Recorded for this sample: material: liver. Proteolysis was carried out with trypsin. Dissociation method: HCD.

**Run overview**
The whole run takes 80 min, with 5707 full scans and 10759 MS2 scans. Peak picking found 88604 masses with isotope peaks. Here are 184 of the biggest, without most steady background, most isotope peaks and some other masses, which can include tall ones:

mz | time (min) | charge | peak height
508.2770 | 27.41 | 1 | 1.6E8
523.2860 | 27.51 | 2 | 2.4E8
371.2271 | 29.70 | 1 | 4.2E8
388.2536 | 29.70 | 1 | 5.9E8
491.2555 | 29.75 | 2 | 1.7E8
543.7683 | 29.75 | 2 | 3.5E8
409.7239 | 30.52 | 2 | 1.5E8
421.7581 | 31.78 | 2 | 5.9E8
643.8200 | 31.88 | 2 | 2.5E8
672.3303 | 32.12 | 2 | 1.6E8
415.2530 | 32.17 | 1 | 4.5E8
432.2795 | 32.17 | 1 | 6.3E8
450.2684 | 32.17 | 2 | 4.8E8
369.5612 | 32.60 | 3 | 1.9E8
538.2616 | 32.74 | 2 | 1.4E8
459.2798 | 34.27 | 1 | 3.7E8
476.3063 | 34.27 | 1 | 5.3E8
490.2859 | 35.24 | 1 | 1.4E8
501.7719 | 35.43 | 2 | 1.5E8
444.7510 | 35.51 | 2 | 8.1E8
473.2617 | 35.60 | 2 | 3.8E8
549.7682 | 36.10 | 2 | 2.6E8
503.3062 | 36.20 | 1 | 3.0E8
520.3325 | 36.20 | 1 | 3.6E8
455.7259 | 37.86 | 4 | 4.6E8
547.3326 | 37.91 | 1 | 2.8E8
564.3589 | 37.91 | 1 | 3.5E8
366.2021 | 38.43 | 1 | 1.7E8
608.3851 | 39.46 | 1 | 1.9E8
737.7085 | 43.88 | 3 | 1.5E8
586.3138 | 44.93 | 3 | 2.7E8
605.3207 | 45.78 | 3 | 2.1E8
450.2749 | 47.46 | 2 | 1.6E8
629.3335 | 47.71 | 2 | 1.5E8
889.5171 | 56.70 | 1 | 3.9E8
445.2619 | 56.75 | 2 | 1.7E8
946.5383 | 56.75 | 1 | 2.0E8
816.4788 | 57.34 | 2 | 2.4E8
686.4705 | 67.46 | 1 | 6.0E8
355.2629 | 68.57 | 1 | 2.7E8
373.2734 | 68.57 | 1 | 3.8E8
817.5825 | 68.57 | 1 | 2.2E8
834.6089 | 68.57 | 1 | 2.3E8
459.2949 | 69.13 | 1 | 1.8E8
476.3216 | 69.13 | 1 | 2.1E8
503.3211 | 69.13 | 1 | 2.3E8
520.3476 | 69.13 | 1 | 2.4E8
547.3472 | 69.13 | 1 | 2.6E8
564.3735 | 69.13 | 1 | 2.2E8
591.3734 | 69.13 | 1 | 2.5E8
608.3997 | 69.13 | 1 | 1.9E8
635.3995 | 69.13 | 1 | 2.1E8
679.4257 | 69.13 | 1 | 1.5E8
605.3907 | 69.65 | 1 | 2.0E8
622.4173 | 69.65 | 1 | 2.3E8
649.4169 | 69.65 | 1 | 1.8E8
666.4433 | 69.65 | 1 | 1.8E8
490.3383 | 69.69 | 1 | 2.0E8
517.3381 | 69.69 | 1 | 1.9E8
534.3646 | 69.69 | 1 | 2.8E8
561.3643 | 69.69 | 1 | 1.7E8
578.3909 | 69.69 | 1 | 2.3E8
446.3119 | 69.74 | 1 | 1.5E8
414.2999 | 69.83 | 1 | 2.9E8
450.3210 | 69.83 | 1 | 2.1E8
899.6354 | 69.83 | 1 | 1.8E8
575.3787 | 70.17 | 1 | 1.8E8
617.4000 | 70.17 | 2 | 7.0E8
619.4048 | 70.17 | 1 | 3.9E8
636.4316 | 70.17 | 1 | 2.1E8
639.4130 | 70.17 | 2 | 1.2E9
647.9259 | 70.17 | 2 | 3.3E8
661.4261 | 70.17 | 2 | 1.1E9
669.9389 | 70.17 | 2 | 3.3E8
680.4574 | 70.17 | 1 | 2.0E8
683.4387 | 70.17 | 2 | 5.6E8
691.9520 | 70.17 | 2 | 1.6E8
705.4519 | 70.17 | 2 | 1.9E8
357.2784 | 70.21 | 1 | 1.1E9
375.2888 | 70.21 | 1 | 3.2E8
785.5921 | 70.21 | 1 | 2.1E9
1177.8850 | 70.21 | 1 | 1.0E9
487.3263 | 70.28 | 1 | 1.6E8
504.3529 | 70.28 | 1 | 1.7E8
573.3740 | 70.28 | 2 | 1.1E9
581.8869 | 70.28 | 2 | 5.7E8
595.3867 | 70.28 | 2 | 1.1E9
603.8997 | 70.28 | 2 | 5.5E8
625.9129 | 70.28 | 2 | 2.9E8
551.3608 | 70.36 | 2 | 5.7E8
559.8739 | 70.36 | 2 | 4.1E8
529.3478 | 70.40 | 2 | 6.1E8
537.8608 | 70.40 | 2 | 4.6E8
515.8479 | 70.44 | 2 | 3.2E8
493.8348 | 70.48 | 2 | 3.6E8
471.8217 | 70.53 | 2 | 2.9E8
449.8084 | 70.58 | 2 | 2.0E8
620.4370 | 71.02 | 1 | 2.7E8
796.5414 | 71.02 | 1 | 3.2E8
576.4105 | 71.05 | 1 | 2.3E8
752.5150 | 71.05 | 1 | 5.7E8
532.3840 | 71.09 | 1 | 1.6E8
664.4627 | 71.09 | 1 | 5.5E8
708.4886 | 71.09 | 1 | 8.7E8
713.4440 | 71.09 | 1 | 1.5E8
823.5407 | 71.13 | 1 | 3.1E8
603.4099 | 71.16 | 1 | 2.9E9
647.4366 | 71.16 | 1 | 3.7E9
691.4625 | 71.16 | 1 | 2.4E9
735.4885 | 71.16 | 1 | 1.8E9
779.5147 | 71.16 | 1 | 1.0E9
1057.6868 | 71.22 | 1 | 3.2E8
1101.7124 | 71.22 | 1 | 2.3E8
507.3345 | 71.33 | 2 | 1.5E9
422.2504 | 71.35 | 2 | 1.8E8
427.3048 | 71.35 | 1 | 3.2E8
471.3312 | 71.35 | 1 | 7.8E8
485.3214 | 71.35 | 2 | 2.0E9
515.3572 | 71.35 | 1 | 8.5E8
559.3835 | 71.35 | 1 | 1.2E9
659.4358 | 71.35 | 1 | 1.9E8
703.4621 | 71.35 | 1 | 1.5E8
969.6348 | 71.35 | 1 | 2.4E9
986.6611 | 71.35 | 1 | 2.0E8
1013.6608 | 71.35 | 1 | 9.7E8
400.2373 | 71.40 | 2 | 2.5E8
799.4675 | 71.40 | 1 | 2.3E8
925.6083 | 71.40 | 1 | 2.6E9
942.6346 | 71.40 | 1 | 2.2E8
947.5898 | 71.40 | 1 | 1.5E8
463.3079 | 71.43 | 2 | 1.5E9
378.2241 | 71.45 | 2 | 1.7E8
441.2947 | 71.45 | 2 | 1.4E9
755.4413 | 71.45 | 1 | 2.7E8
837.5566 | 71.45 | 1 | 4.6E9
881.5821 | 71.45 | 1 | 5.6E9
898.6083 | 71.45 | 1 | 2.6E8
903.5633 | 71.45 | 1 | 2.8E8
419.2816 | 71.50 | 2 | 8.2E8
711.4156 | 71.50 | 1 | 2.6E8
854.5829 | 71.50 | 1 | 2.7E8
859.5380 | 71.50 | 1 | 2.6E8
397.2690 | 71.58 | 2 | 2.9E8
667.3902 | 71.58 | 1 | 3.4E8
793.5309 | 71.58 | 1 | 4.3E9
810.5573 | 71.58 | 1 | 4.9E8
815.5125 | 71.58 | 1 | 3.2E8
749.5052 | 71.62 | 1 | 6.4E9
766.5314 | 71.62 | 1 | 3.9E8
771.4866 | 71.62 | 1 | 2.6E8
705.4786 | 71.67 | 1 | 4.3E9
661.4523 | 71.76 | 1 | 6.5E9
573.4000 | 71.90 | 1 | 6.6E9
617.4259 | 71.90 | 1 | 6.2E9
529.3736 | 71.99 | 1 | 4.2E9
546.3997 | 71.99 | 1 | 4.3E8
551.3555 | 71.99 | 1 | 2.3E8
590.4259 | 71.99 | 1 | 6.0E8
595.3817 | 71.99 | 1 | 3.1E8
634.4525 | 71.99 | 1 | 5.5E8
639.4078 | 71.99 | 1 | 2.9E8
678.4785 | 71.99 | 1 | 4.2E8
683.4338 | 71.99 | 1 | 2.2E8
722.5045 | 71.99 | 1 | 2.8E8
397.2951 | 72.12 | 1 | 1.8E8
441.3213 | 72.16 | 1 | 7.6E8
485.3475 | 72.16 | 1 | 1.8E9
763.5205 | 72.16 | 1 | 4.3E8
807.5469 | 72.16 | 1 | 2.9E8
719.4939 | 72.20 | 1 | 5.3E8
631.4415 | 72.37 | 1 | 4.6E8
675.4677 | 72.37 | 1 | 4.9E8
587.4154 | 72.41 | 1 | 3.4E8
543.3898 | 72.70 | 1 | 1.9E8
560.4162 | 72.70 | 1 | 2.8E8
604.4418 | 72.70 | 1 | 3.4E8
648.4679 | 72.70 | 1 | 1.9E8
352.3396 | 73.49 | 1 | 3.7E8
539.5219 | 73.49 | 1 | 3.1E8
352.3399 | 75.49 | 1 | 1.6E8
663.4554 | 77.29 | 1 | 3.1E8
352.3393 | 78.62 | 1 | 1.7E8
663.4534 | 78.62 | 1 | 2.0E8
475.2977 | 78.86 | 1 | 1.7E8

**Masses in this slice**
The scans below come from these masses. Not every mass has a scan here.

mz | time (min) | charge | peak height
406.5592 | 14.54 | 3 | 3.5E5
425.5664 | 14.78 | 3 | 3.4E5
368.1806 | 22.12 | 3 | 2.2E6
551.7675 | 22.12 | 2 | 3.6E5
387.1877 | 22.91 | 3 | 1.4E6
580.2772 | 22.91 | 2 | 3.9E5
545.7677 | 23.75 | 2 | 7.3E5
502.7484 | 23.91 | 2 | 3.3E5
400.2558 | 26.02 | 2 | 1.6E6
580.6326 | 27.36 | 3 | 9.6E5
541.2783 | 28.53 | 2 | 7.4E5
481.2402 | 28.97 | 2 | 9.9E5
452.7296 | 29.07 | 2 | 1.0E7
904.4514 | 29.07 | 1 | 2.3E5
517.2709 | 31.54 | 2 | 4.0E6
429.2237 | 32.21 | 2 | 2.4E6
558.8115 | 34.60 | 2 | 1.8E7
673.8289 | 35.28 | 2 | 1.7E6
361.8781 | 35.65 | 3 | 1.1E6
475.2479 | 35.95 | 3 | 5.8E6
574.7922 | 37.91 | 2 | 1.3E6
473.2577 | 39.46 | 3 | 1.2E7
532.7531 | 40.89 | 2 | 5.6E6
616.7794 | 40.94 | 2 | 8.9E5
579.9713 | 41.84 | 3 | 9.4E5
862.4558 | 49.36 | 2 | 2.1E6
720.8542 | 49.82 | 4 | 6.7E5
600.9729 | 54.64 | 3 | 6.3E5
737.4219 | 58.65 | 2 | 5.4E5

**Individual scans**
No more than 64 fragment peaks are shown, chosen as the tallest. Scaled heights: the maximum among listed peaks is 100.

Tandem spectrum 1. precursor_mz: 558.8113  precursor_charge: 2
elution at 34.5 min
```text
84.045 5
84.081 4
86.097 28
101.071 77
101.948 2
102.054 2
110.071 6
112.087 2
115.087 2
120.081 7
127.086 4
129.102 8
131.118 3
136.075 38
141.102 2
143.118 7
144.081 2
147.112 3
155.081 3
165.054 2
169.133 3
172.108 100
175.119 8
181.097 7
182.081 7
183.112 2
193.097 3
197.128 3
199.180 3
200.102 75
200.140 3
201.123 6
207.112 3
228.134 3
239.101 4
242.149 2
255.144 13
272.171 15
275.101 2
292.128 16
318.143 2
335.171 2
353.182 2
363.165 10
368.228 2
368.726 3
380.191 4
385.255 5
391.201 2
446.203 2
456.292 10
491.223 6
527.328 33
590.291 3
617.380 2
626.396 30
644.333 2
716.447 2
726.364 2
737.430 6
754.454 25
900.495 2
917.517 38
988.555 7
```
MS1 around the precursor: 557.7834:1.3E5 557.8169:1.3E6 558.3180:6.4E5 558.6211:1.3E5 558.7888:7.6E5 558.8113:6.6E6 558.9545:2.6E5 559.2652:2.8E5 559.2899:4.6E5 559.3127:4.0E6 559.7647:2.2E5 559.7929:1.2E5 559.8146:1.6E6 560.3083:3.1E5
Fragment ions: 175.119 (y1), 272.171 (y2), 385.255 (y3), 456.292 (y4), 527.328 (y5), 626.396 (y6), 754.454 (y7), 917.517 (y8), 988.555 (y9), 200.102 (b2), 363.165 (b3), 491.223 (b4), 590.291 (b5), 255.144 (y2-NH3), 368.228 (y3-NH3), 737.430 (y7-NH3), 900.495 (y8-NH3), 101.071 (a1), 172.108 (a2), 335.171 (a3), 200.140 (internal QV-CO), 228.134 (internal QV), 242.149 (internal VAA), 292.128 (internal YQ), 84.045 (imm(Q-NH3)), 86.097 (imm(L/I)), 112.087 (imm(R-NH3)), 136.075 (imm(Y))
First choice: [Carbamidomethyl]-AAYQVAALPR
ID confidence: 85%

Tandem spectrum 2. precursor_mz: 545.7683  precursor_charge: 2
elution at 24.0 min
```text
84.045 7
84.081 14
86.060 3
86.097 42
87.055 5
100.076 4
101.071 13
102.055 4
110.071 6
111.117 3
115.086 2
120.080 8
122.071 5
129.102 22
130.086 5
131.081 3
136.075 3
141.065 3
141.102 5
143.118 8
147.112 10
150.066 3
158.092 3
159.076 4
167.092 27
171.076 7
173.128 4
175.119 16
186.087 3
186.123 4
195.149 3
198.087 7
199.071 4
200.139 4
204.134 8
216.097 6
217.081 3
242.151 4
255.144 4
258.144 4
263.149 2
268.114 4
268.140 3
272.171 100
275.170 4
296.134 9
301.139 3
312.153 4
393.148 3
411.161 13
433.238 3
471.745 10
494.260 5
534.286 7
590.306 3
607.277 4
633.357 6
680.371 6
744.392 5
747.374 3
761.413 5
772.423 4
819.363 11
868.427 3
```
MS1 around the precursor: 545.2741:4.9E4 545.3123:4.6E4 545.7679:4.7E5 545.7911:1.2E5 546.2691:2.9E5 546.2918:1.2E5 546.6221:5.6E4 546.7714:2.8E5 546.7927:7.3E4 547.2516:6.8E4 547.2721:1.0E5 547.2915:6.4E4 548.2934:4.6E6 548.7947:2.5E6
Fragment ions: 175.119 (y1), 272.171 (y2), 680.371 (y6), 296.134 (b2), 411.161 (b3), 607.277 (b5), 819.363 (b7), 158.092 (y1-NH3), 255.144 (y2-NH3), 393.148 (b3-H2O), 167.092 (a1), 268.140 (a2), 312.153 (internal DPV), 110.071 (imm(H))
First choice: [Carbamidomethyl]-HTDPVPDPR
ID confidence: 35%
Close rivals: H[Carbamidomethyl]TDPVPDPR 15%

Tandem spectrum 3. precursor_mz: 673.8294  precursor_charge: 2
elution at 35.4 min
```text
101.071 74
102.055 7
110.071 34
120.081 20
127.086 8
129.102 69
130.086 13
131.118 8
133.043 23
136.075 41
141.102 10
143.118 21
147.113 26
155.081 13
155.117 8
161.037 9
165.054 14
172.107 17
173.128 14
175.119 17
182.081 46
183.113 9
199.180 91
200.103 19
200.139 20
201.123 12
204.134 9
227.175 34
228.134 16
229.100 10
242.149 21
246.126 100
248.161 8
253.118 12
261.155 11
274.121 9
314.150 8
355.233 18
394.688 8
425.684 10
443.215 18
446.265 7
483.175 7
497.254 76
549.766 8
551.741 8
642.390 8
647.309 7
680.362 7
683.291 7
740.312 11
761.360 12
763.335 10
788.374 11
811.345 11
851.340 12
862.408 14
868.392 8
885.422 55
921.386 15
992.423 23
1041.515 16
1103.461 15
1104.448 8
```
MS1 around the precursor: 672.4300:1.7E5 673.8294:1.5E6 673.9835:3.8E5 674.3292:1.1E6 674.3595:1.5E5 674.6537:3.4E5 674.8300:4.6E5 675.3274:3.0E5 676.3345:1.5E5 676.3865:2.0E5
Fragment ions: 182.081 (y1), 253.118 (y2), 647.309 (y6), 761.360 (y8), 921.386 (y9), 992.423 (y10), 227.175 (b2), 355.233 (b3), 1103.461 (y11-NH3), 551.741 (y11-H2O++), 199.180 (a2), 242.149 (internal LGA), 101.071 (imm(Q)), 110.071 (imm(H)), 133.043 (imm(C(cam))), 136.075 (imm(Y))
First choice: ILQAC[Carbamidomethyl]GGHSLGAY
ID confidence: 99%

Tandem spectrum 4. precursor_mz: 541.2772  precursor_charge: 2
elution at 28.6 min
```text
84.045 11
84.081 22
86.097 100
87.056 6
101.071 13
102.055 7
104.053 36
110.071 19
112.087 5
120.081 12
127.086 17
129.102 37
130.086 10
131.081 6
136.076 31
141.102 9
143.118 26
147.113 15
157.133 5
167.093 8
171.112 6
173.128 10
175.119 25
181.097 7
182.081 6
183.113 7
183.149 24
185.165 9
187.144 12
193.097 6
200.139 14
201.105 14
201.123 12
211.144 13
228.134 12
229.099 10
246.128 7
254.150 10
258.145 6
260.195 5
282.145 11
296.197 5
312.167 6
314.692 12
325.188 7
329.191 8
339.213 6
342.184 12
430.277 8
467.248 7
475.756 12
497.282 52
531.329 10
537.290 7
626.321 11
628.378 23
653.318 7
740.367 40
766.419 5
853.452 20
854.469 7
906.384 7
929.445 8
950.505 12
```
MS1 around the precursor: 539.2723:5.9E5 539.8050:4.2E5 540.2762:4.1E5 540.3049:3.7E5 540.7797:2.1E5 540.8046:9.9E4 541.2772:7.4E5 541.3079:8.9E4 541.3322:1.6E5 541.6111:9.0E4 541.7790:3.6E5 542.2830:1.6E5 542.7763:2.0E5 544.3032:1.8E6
Fragment ions: 175.119 (y1), 329.191 (y3), 497.282 (y5), 626.321 (y6), 740.367 (y7), 853.452 (y8), 950.505 (y9), 475.756 (y9++), 229.099 (b2), 342.184 (b3), 312.167 (y3-NH3), 467.248 (y9-NH3++), 201.105 (a2), 325.188 (internal PIN), 84.045 (imm(E-H2O)), 86.097 (imm(L/I)), 87.056 (imm(N)), 102.055 (imm(E)), 104.053 (imm(M)), 112.087 (imm(R-NH3))
First choice: MPINEPAPGR
ID confidence: 99%

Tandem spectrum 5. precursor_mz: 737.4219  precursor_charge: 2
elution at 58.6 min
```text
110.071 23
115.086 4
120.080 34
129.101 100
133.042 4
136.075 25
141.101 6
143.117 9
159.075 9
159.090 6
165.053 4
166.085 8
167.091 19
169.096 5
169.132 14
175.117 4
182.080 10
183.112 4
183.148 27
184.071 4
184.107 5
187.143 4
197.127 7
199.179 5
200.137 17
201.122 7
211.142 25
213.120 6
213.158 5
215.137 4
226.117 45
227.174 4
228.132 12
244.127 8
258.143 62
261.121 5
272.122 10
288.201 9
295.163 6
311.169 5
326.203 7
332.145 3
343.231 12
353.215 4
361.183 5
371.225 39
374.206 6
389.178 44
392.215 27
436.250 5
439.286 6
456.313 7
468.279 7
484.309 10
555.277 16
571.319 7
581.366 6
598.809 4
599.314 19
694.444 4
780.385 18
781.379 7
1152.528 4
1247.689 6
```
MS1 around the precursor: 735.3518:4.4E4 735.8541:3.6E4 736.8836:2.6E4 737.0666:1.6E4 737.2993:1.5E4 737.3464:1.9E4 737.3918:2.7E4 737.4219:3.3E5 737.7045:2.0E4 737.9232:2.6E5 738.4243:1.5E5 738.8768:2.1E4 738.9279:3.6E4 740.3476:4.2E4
Fragment ions: 182.080 (y1), 295.163 (y2), 392.215 (y3), 555.277 (y4), 780.385 (y6), 159.075 (b2), 258.143 (b3), 371.225 (b4), 484.309 (b5), 581.366 (b6), 694.444 (b7), 374.206 (y3-H2O), 353.215 (b4-H2O), 343.231 (a4), 456.313 (a5), 389.178 (internal PQY), 436.250 (internal PIPQ), 599.314 (internal PIPQY), 136.075 (imm(Y))
First choice: TGVLIPIPQYPLY
ID confidence: 99%

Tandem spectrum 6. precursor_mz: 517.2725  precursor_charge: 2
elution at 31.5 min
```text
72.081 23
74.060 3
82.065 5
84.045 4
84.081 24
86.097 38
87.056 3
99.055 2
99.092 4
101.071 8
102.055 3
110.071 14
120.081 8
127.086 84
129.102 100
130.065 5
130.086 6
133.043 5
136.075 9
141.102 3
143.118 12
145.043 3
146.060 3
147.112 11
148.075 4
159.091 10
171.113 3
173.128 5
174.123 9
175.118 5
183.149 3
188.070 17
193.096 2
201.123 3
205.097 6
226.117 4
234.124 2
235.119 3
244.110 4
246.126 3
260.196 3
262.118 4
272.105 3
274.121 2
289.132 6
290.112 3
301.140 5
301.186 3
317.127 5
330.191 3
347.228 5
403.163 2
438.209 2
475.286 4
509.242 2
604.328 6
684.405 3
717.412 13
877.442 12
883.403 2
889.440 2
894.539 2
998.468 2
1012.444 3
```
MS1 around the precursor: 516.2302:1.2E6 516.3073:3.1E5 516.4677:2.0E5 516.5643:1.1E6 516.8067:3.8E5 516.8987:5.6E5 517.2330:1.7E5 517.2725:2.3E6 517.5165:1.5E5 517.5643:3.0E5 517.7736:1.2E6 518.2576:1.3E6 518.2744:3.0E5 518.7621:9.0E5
Fragment ions: 147.112 (y1), 260.196 (y2), 347.228 (y3), 475.286 (y4), 604.328 (y5), 717.412 (y6), 877.442 (y7), 317.127 (b2), 130.086 (y1-NH3), 129.102 (a1), 289.132 (a2), 173.128 (internal SL-CO), 201.123 (internal SL), 246.126 (internal C[Carbamidomethyl]L-CO), 274.121 (internal C[Carbamidomethyl]L), 403.163 (internal C[Carbamidomethyl]LE), 72.081 (imm(V)), 84.045 (imm(E-H2O)), 84.081 (imm(K-NH3)), 86.097 (imm(L/I)), 101.071 (imm(Q)), 102.055 (imm(E)), 133.043 (imm(C(cam)))
First choice: [Carbamidomethyl]-VC[Carbamidomethyl]LEQSLK
ID confidence: 75%

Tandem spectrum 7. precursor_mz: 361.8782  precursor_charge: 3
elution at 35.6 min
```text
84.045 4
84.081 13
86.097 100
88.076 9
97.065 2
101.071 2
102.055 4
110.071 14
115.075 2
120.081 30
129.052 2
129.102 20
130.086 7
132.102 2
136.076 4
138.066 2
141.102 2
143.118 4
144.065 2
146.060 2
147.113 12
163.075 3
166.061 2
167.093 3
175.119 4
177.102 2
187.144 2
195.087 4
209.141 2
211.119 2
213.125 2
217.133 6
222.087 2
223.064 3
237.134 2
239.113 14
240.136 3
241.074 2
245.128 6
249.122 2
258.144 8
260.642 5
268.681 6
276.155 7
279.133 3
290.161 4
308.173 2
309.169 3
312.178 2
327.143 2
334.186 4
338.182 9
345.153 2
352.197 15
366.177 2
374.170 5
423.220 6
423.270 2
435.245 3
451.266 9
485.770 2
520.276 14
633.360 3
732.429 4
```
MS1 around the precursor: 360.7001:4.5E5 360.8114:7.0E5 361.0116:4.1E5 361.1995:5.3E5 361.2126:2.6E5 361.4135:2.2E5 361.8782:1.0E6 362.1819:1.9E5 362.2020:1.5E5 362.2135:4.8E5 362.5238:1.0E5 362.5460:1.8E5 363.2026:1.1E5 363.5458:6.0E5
Fragment ions: 147.113 (y1), 276.155 (y2), 423.220 (y3), 520.276 (y4), 260.642 (y4++), 633.360 (y5), 732.429 (y6), 435.245 (y7++), 485.770 (y8++), 352.197 (b3), 451.266 (b4), 129.102 (y1-H2O), 130.086 (y1-NH3), 258.144 (y2-H2O), 334.186 (b3-H2O), 217.133 (b4-H2O++), 187.144 (a2), 423.270 (a4), 209.141 (internal HV-CO), 211.119 (internal TH-CO), 237.134 (internal HV), 239.113 (internal TH), 245.128 (internal PF), 338.182 (internal THV), 374.170 (internal PFE), 84.045 (imm(E-H2O)), 84.081 (imm(K-NH3)), 86.097 (imm(L/I)), 102.055 (imm(E)), 110.071 (imm(H)), 120.081 (imm(F))
First choice: ITHVLPFEK
ID confidence: 99%

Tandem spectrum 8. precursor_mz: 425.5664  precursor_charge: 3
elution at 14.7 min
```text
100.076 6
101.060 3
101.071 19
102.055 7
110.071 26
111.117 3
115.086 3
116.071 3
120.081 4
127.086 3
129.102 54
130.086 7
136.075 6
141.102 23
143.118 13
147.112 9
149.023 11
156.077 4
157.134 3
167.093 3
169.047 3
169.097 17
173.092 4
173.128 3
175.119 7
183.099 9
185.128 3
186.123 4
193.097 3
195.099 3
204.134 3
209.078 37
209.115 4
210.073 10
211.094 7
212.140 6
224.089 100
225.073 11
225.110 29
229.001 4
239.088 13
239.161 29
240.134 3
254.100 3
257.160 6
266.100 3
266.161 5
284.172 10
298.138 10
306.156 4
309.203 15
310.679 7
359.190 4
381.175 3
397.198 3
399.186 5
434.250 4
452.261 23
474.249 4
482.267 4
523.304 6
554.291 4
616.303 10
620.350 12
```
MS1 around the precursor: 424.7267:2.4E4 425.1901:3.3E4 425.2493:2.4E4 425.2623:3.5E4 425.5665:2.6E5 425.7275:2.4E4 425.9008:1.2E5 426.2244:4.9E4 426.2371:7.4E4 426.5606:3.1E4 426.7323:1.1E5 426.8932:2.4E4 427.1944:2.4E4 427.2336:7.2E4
Fragment ions: 147.112 (y1), 284.172 (y2), 452.261 (y4), 620.350 (y6), 310.679 (y6++), 257.160 (b2), 554.291 (b5), 129.102 (y1-H2O), 130.086 (y1-NH3), 266.161 (y2-H2O), 434.250 (y4-H2O), 240.134 (b2-NH3), 120.081 (b2-H2O++), 169.097 (b3-NH3++), 101.071 (a1), 298.138 (internal PAE), 306.156 (internal PAH), 399.186 (internal PAET), 474.249 (internal PAPAH), 102.055 (imm(E)), 110.071 (imm(H))
First choice: [Carbamidomethyl]-AKPAETPAPAHK
ID confidence: 65%
Close rivals: AK[Carbamidomethyl]PAETPAPAHK 5%

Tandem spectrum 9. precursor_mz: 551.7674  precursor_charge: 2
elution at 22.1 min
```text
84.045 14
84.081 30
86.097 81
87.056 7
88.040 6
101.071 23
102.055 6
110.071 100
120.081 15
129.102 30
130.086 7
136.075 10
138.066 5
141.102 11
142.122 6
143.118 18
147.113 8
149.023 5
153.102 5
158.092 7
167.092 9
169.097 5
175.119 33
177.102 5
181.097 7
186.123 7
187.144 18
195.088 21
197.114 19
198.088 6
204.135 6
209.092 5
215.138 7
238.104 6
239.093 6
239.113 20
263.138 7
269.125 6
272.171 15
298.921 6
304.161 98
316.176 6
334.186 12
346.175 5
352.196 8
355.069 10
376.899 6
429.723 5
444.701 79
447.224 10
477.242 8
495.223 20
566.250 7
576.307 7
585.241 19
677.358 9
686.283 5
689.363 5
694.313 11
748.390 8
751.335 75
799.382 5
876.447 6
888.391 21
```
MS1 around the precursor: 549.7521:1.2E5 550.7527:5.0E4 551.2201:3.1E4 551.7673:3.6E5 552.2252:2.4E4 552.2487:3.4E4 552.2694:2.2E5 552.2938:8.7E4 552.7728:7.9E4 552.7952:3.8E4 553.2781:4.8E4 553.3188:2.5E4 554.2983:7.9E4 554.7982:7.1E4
Fragment ions: 175.119 (y1), 304.161 (y2), 566.250 (y4), 694.313 (y5), 751.335 (y6), 888.391 (y7), 444.701 (y7++), 495.223 (y8++), 215.138 (b2), 352.196 (b3), 158.092 (y1-NH3), 334.186 (b3-H2O), 187.144 (a2), 167.092 (internal HG-CO), 195.088 (internal HG), 239.113 (internal TH), 84.045 (imm(E-H2O)), 86.097 (imm(L/I)), 88.040 (imm(D)), 101.071 (imm(Q)), 102.055 (imm(E)), 110.071 (imm(H)), 120.081 (imm(F))
First choice: ITHGQFDER
ID confidence: 99%

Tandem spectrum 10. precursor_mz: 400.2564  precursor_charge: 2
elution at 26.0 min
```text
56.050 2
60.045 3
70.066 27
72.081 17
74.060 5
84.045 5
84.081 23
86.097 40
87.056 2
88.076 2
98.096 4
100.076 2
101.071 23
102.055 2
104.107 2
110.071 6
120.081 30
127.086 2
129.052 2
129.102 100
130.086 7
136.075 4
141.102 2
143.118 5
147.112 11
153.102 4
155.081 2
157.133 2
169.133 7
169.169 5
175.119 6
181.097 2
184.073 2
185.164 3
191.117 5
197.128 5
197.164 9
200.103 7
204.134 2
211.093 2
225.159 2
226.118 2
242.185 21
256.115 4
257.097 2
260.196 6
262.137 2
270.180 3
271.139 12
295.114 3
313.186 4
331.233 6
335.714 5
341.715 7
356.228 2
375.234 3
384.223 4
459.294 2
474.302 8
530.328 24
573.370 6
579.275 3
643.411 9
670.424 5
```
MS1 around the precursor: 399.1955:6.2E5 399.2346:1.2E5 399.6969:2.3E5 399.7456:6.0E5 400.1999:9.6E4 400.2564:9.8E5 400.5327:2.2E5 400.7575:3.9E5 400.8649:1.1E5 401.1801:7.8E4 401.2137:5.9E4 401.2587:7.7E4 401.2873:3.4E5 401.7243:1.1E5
Fragment ions: 147.112 (y1), 260.196 (y2), 331.233 (y3), 459.294 (y4), 530.328 (y5), 270.180 (b3), 129.102 (y1-H2O), 130.086 (y1-NH3), 242.185 (a3), 271.139 (internal AAQ), 313.186 (internal QAL), 384.223 (internal AQAL), 72.081 (imm(V)), 84.045 (imm(Q-NH3)), 84.081 (imm(K-NH3)), 86.097 (imm(L/I)), 101.071 (imm(Q))
First choice: VVAAQALK
ID confidence: 98%

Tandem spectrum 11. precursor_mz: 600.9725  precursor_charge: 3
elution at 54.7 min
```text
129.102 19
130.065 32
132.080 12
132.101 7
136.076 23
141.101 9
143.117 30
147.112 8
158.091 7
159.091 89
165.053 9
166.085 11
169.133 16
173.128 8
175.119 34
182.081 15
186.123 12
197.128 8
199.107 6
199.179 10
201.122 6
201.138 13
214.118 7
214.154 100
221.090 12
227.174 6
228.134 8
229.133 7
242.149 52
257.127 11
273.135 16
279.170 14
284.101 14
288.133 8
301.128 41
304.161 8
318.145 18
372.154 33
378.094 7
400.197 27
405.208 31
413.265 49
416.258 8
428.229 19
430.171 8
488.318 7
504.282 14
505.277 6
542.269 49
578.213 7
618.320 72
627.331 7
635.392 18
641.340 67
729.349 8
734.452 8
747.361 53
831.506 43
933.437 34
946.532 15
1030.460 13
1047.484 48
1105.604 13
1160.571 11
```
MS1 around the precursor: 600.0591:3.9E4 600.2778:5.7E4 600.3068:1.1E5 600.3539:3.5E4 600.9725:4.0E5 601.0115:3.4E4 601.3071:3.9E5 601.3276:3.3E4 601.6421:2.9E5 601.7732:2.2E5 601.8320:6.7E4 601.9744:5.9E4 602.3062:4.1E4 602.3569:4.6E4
Fragment ions: 175.119 (y1), 304.161 (y2), 405.208 (y3), 504.282 (y4), 618.320 (y5), 747.361 (y6), 933.437 (y7), 1047.484 (y8), 1160.571 (y9), 242.149 (b2), 428.229 (b3), 542.269 (b4), 641.340 (b5), 158.091 (y1-NH3), 729.349 (y6-H2O), 1030.460 (y8-NH3), 214.154 (a2), 173.128 (internal VT-CO), 186.123 (internal NV-CO), 201.122 (internal VT), 214.118 (internal NV), 228.134 (internal IN), 273.135 (internal WN-CO), 301.128 (internal WN), 400.197 (internal WNV), 430.171 (internal NWE), 159.091 (imm(W))
First choice: [Carbamidomethyl]-AIWNVINWENVTER
ID confidence: 75%

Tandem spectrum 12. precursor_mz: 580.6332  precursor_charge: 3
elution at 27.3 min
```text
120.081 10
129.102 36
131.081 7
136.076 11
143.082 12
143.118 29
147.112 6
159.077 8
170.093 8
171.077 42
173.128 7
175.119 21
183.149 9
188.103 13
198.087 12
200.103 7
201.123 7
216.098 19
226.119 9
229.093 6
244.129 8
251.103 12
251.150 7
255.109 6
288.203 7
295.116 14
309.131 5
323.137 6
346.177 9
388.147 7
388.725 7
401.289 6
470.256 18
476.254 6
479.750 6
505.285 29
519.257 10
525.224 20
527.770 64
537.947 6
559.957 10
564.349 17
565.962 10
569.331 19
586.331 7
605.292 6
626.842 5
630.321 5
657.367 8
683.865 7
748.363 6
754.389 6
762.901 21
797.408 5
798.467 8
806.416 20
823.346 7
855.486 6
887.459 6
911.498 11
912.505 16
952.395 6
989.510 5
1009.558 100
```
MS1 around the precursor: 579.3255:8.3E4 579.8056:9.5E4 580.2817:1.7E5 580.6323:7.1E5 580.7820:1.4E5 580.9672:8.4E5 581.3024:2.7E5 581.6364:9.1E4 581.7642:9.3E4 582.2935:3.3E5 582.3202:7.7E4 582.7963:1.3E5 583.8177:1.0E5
Fragment ions: 175.119 (y1), 288.203 (y2), 401.289 (y3), 564.349 (y4), 798.467 (y6), 855.486 (y7), 912.505 (y8), 1009.558 (y9), 505.285 (y9++), 569.331 (y10++), 626.842 (y11++), 683.865 (y12++), 762.901 (y14++), 806.416 (y15++), 537.947 (y15+++), 216.098 (b2), 754.389 (y14-NH3++), 797.408 (y15-H2O++), 198.087 (b2-H2O), 255.109 (b3-H2O), 188.103 (a2), 131.081 (internal GT-CO), 159.077 (internal GT), 244.129 (internal DK), 388.147 (internal GTND), 136.076 (imm(Y))
First choice: [Carbamidomethyl]-ASGTNDKPGGPHYILR
ID confidence: 70%

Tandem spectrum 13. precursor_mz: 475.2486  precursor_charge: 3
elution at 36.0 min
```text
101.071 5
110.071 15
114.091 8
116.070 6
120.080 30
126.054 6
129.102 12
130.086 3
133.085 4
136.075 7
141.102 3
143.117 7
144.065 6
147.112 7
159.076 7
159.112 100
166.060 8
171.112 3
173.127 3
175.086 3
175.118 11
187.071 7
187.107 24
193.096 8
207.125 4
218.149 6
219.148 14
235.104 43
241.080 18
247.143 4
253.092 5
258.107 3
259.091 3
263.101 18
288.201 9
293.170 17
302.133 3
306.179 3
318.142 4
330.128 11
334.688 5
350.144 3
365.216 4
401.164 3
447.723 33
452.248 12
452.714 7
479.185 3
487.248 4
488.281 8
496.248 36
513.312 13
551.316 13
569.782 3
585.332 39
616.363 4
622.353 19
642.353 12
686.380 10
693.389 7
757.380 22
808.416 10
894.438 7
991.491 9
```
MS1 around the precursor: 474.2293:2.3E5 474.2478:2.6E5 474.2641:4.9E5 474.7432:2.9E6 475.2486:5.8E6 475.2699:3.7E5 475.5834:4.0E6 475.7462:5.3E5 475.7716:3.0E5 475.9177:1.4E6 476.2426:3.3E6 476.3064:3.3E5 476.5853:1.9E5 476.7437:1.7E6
Fragment ions: 175.118 (y1), 513.312 (y5), 642.353 (y6), 757.380 (y7), 894.438 (y8), 447.723 (y8++), 991.491 (y9), 496.248 (y9++), 569.782 (y10++), 187.107 (b2), 487.248 (y9-H2O++), 159.112 (a2), 219.148 (internal VF-CO), 247.143 (internal VF), 253.092 (internal HD), 350.144 (internal PHD), 479.185 (internal PHDE), 110.071 (imm(H)), 120.080 (imm(F))
First choice: SVVFPHDEPLAGR
ID confidence: 99%

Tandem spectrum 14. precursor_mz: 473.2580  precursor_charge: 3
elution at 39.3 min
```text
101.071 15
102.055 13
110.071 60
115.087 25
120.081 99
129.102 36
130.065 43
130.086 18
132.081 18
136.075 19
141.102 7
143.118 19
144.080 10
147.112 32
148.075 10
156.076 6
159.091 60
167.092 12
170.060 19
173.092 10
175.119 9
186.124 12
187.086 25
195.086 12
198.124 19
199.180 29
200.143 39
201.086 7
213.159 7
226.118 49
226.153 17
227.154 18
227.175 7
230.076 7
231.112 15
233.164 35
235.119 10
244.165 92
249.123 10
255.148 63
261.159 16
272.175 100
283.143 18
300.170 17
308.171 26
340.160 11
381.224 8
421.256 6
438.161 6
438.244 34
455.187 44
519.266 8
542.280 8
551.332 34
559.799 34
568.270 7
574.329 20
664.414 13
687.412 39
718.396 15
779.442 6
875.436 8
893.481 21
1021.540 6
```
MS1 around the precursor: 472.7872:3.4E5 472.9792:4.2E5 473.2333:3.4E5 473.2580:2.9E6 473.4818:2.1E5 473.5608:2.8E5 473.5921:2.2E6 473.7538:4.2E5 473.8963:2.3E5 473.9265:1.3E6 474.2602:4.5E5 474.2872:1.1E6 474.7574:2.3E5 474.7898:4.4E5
Fragment ions: 147.112 (y1), 244.165 (y2), 381.224 (y3), 438.244 (y4), 551.332 (y5), 664.414 (y6), 779.442 (y7), 893.481 (y8), 1021.540 (y9), 559.799 (y10++), 300.170 (b2), 129.102 (y1-H2O), 130.086 (y1-NH3), 226.153 (y2-H2O), 272.175 (a2), 308.171 (internal LGH), 340.160 (internal PQN), 421.256 (internal LLGH), 455.187 (internal PQND), 568.270 (internal PQNDL), 101.071 (imm(Q)), 110.071 (imm(H)), 159.091 (imm(W))
First choice: WLPQNDLLGHPK
ID confidence: 75%
Close rivals: WIPQNDLLGHPK 25%

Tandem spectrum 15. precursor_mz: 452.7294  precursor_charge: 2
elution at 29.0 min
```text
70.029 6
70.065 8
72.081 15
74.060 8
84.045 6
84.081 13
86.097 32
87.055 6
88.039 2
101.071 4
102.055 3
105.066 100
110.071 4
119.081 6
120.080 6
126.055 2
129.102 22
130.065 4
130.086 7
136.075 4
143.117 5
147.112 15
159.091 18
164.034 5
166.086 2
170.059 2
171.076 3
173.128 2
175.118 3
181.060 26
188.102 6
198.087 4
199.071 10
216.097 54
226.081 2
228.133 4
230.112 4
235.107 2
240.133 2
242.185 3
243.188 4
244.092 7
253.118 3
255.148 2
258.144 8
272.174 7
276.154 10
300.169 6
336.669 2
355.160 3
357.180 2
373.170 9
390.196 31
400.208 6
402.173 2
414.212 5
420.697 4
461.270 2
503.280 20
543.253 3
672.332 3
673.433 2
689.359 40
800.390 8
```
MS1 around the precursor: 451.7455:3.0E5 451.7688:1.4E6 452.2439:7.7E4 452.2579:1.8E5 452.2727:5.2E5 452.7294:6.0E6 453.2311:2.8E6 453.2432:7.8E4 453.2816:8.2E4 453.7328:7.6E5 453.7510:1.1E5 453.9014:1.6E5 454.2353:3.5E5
Fragment ions: 147.112 (y1), 276.154 (y2), 390.196 (y3), 503.280 (y4), 689.359 (y5), 216.097 (b2), 402.173 (b3), 129.102 (y1-H2O), 130.086 (y1-NH3), 258.144 (y2-H2O), 373.170 (y3-NH3), 672.332 (y5-NH3), 336.669 (y5-NH3++), 800.390 (y6-NH3), 400.208 (y6-H2O++), 198.087 (b2-H2O), 199.071 (b2-NH3), 188.102 (a2), 226.081 (internal NE-H2O), 228.133 (internal LN), 244.092 (internal NE), 272.174 (internal WL-CO), 300.169 (internal WL), 414.212 (internal WLN), 543.253 (internal WLNE), 84.045 (imm(E-H2O)), 84.081 (imm(K-NH3)), 86.097 (imm(L/I)), 87.055 (imm(N)), 101.071 (imm(Q)), 102.055 (imm(E)), 159.091 (imm(W))
First choice: SQWLNEK
ID confidence: 99%

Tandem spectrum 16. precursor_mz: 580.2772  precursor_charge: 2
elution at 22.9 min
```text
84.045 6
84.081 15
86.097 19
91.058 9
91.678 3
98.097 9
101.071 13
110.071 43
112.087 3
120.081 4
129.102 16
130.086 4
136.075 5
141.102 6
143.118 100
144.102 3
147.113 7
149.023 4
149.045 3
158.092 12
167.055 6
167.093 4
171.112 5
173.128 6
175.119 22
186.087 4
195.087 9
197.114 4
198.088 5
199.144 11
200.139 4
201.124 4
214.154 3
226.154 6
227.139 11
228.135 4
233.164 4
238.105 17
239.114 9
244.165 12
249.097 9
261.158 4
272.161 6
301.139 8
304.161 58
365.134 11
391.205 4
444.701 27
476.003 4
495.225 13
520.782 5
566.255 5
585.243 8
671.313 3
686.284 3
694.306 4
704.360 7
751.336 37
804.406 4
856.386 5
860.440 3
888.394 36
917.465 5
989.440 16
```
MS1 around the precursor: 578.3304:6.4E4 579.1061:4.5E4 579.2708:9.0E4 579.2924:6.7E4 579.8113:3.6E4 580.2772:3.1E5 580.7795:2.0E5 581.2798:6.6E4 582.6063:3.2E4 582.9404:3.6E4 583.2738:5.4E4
Against scan 9, this peptide measures about 57.02 Da heavier. The peaks in common include scan 9's y1, y2, y4, y6, y7, y7++ and y8++. Moved by the same mass: that scan's b2 to 272.161.
Fragment ions: 175.119 (y1), 304.161 (y2), 566.255 (y4), 751.336 (y6), 888.394 (y7), 444.701 (y7++), 989.440 (y8), 495.225 (y8++), 171.112 (b1), 272.161 (b2), 856.386 (b7), 158.092 (y1-NH3), 391.205 (b3-H2O), 143.118 (a1), 244.165 (a2), 167.093 (internal HG-CO), 186.087 (internal GQ), 195.087 (internal HG), 239.114 (internal TH), 84.045 (imm(E-H2O)), 86.097 (imm(L/I)), 101.071 (imm(Q)), 110.071 (imm(H)), 112.087 (imm(R-NH3)), 120.081 (imm(F))
First choice: [Carbamidomethyl]-ITHGQFDER
ID confidence: 85%

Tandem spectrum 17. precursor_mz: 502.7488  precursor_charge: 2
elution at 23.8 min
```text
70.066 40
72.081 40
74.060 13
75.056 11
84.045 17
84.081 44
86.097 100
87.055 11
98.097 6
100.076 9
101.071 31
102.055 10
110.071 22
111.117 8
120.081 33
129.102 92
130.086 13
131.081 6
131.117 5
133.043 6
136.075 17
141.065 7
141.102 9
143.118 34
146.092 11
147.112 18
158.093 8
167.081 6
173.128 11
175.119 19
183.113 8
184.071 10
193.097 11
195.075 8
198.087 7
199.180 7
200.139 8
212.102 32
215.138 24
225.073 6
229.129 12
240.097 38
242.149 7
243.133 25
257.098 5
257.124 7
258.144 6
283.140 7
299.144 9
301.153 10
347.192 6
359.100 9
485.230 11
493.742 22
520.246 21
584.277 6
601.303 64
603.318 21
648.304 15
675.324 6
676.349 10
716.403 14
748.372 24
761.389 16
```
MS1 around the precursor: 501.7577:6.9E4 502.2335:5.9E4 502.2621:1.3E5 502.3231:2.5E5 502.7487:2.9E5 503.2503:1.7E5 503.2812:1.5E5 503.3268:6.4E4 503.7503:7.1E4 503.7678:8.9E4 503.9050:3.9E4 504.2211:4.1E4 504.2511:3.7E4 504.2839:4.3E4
Fragment ions: 175.119 (y1), 601.303 (y5), 301.153 (y5++), 748.372 (y6), 257.124 (b2), 584.277 (y5-NH3), 240.097 (b2-NH3), 158.093 (a1), 229.129 (a2), 493.742 (prec-H2O++), 70.066 (imm(P)), 74.060 (imm(T)), 84.045 (imm(Q-NH3)), 87.055 (imm(N)), 101.071 (imm(Q)), 120.081 (imm(F))
First choice: [Carbamidomethyl]-QAFPNTNR
ID confidence: 30%

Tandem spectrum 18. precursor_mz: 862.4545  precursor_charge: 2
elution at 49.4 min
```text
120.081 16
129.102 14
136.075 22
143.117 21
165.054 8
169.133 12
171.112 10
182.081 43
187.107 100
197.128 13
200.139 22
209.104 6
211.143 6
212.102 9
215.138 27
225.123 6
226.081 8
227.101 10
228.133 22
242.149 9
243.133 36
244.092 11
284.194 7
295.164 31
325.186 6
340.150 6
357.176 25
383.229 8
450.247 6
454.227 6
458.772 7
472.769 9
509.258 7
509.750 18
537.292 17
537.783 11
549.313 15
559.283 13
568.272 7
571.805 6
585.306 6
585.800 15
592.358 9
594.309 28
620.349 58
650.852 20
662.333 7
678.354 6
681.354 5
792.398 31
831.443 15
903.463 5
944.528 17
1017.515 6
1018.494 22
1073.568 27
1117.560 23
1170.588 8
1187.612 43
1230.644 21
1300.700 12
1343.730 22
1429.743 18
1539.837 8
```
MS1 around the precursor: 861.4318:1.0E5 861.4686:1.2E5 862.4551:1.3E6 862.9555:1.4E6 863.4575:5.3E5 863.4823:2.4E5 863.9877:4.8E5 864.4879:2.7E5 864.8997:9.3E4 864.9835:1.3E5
Fragment ions: 182.081 (y1), 295.164 (y2), 537.292 (y4), 171.112 (b2), 284.194 (b3), 549.313 (b5), 620.349 (b6), 831.443 (b8), 944.528 (b9), 472.769 (b9++), 1073.568 (b10), 1187.612 (b11), 594.309 (b11++), 1300.700 (b12), 650.852 (b12++), 1429.743 (b13), 1170.588 (b11-NH3), 585.306 (b11-H2O++), 585.800 (b11-NH3++), 143.117 (a2), 592.358 (a6), 200.139 (internal NL-CO), 209.104 (internal HA), 212.102 (internal PN), 215.138 (internal LE-CO), 225.123 (internal LE-H2O), 226.081 (internal EN-H2O), 228.133 (internal NL), 242.149 (internal IQ), 243.133 (internal LE), 244.092 (internal EN), 325.186 (internal PNL), 357.176 (internal NLE), 450.247 (internal IQHA), 454.227 (internal PNLE), 568.272 (internal PNLEN), 681.354 (internal PNLENI), 136.075 (imm(Y))
First choice: GIIQHAPNLENIELY
ID confidence: 99%

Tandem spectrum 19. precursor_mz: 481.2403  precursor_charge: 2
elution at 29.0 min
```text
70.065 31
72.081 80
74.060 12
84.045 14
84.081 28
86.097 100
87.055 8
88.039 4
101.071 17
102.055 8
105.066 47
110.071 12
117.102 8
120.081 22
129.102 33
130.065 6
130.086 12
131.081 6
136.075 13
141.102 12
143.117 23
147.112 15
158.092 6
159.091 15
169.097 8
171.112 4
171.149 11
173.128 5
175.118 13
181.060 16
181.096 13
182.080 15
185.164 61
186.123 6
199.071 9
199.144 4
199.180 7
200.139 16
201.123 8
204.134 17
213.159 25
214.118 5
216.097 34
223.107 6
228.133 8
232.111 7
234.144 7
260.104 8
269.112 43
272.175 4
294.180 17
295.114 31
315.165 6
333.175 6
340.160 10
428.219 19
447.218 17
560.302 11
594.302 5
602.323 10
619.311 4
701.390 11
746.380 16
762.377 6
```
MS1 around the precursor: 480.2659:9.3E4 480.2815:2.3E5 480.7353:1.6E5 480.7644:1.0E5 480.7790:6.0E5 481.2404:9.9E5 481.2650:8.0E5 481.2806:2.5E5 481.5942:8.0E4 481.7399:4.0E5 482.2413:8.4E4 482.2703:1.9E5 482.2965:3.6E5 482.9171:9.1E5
Against scan 15, the neutral mass is about 57.02 Da heavier. Recurring here: that scan's b2 and y1. Shifted by that mass: scan 15's y2 to 333.175, y3 to 447.218, y4 to 560.302, y5 to 746.380.
Fragment ions: 147.112 (y1), 333.175 (y2), 447.218 (y3), 560.302 (y4), 746.380 (y5), 216.097 (b2), 129.102 (y1-H2O), 130.086 (y1-NH3), 315.165 (y2-H2O), 199.071 (b2-NH3), 84.045 (imm(Q-NH3)), 84.081 (imm(K-NH3)), 86.097 (imm(L/I)), 87.055 (imm(N)), 101.071 (imm(Q)), 159.091 (imm(W))
First choice: SQWLNE[Carbamidomethyl]K
ID confidence: 75%

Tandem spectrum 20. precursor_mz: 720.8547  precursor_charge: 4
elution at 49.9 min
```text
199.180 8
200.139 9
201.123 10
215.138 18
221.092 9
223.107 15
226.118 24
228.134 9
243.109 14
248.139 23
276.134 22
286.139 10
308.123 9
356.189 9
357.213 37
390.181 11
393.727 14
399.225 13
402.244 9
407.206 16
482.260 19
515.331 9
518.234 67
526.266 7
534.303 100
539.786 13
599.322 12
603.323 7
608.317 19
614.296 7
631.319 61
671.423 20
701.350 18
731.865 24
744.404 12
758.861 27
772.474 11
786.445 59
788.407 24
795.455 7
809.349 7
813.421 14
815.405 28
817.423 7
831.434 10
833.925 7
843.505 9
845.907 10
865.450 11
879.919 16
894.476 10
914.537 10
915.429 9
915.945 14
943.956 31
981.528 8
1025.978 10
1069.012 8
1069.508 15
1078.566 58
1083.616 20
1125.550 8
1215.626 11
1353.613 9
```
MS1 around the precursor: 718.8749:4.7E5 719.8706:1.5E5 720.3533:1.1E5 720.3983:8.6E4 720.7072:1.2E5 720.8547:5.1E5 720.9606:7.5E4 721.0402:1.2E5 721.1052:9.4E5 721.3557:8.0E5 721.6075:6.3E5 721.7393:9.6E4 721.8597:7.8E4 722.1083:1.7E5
Fragment ions: 534.303 (y4), 981.528 (y8), 1078.566 (y9), 539.786 (y9++), 1215.626 (y10), 608.317 (y10++), 701.350 (y12++), 758.861 (y13++), 815.405 (y14++), 879.919 (y15++), 943.956 (y17++), 1069.012 (y19++), 1125.550 (y20++), 276.134 (b2), 390.181 (b3), 518.234 (b4), 631.319 (b5), 744.404 (b6), 831.434 (b7), 482.260 (y8-H2O++), 614.296 (b5-NH3), 813.421 (b7-H2O), 248.139 (a2), 603.323 (a5), 201.123 (internal LS), 221.092 (internal YG), 243.109 (internal NQ), 308.123 (internal SYG), 1069.508 (y19++ iso1)
First choice: [Carbamidomethyl]-FANQILSYGAELDADHPGFKDPVYR
ID confidence: 70%

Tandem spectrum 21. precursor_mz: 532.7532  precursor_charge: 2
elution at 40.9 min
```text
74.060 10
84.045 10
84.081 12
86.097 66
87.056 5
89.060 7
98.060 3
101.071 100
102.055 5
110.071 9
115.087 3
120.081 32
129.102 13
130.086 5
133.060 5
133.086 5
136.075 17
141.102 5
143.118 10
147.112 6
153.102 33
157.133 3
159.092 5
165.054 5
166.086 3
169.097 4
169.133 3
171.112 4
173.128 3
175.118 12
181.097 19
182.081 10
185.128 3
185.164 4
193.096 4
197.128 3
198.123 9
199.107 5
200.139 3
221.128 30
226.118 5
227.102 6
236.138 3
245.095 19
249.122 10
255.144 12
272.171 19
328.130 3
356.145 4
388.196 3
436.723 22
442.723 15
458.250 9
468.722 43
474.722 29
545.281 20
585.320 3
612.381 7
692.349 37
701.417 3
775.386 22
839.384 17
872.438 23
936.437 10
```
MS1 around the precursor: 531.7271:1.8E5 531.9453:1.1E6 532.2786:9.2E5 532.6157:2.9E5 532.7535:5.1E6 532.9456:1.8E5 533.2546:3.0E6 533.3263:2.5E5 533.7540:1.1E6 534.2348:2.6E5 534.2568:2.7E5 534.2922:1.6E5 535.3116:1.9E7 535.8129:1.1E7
Fragment ions: 175.118 (y1), 272.171 (y2), 458.250 (y3), 545.281 (y4), 692.349 (y5), 839.384 (y6), 936.437 (y7), 468.722 (y7++), 226.118 (b2), 255.144 (y2-NH3), 775.386 (y6-CH4SO), 872.438 (y7-CH4SO), 436.723 (y7-CH4SO++), 101.071 (a1), 198.123 (a2), 120.081 (imm(F)), 159.092 (imm(W))
First choice: [Carbamidomethyl]-APM[Oxidation]FSWPR
ID confidence: 85%

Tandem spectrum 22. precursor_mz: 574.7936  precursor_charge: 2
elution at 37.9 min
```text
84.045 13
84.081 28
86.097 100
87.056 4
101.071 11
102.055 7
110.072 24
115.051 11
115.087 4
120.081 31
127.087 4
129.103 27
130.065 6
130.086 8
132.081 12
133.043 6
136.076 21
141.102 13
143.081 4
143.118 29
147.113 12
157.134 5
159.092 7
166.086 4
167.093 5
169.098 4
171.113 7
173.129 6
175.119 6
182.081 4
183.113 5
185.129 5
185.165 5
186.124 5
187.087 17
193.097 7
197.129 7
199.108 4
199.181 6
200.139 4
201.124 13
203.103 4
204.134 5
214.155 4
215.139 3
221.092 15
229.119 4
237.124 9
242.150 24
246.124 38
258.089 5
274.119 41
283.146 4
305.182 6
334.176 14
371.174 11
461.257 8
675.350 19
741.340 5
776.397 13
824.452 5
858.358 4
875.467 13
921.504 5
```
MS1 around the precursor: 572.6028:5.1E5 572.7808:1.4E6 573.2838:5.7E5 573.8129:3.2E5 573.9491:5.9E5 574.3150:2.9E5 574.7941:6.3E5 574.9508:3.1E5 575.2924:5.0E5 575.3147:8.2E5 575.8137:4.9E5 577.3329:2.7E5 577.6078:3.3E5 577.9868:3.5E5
Fragment ions: 147.113 (y1), 305.182 (y3), 675.350 (y6), 776.397 (y7), 875.467 (y8), 274.119 (b2), 129.103 (y1-H2O), 130.086 (y1-NH3), 200.139 (y2-H2O), 201.124 (y2-NH3), 246.124 (a2), 371.174 (internal PC[Carbamidomethyl]I), 84.081 (imm(K-NH3)), 86.097 (imm(L/I)), 133.043 (imm(C(cam))), 159.092 (imm(W))
First choice: SWVTPC[Carbamidomethyl]ISAK
ID confidence: 99%

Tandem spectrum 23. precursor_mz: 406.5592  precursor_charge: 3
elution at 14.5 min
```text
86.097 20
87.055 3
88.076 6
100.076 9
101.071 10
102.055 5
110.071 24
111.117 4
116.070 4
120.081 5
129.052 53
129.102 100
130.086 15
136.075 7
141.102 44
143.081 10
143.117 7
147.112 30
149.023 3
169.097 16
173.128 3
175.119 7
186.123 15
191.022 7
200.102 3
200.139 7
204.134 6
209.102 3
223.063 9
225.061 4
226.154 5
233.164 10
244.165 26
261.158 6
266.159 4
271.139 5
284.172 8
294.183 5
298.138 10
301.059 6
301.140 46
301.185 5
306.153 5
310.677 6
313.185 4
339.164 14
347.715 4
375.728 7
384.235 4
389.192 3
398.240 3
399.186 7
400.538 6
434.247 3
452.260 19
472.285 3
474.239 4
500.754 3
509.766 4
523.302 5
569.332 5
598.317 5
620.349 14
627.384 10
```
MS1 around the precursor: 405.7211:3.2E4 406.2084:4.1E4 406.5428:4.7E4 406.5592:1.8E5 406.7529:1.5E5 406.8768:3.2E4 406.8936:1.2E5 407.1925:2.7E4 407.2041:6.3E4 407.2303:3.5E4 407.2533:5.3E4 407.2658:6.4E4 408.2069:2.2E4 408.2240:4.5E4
Fragment ions: 147.112 (y1), 284.172 (y2), 452.260 (y4), 523.302 (y5), 620.349 (y6), 310.677 (y6++), 509.766 (y10++), 200.139 (b2), 598.317 (b6), 129.102 (y1-H2O), 130.086 (y1-NH3), 266.159 (y2-H2O), 434.247 (y4-H2O), 102.055 (imm(E)), 110.071 (imm(H))
First choice: AKPAETPAPAHK
ID confidence: 99%

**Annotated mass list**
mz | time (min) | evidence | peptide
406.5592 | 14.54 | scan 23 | AKPAETPAPAHK
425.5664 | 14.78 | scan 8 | [Carbamidomethyl]-AKPAETPAPAHK (uncertain)
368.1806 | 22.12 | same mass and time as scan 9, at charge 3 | ITHGQFDER
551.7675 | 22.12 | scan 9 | ITHGQFDER
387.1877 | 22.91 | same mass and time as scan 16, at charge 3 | [Carbamidomethyl]-ITHGQFDER
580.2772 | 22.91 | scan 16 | [Carbamidomethyl]-ITHGQFDER
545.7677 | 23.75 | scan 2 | [Carbamidomethyl]-HTDPVPDPR (only a guess)
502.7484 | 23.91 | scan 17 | [Carbamidomethyl]-QAFPNTNR (only a guess)
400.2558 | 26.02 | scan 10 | VVAAQALK
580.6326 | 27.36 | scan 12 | [Carbamidomethyl]-ASGTNDKPGGPHYILR (uncertain)
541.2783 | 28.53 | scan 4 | MPINEPAPGR
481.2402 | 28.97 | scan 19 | SQWLNE[Carbamidomethyl]K (uncertain)
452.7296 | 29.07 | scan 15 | SQWLNEK
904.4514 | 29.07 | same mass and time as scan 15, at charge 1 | SQWLNEK
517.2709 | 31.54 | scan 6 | [Carbamidomethyl]-VC[Carbamidomethyl]LEQSLK (uncertain)
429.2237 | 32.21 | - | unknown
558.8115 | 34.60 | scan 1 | [Carbamidomethyl]-AAYQVAALPR
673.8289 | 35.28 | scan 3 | ILQAC[Carbamidomethyl]GGHSLGAY
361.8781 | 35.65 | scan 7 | ITHVLPFEK
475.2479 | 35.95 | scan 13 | SVVFPHDEPLAGR
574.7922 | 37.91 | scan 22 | SWVTPC[Carbamidomethyl]ISAK
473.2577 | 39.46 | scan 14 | WLPQNDLLGHPK (I or L uncertain)
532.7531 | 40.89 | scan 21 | [Carbamidomethyl]-APM[Oxidation]FSWPR
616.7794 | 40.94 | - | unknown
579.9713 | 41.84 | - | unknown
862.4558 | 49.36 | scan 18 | GIIQHAPNLENIELY
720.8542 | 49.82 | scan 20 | [Carbamidomethyl]-FANQILSYGAELDADHPGFKDPVYR (uncertain)
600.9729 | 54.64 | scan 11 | [Carbamidomethyl]-AIWNVINWENVTER (uncertain)
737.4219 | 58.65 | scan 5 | TGVLIPIPQYPLY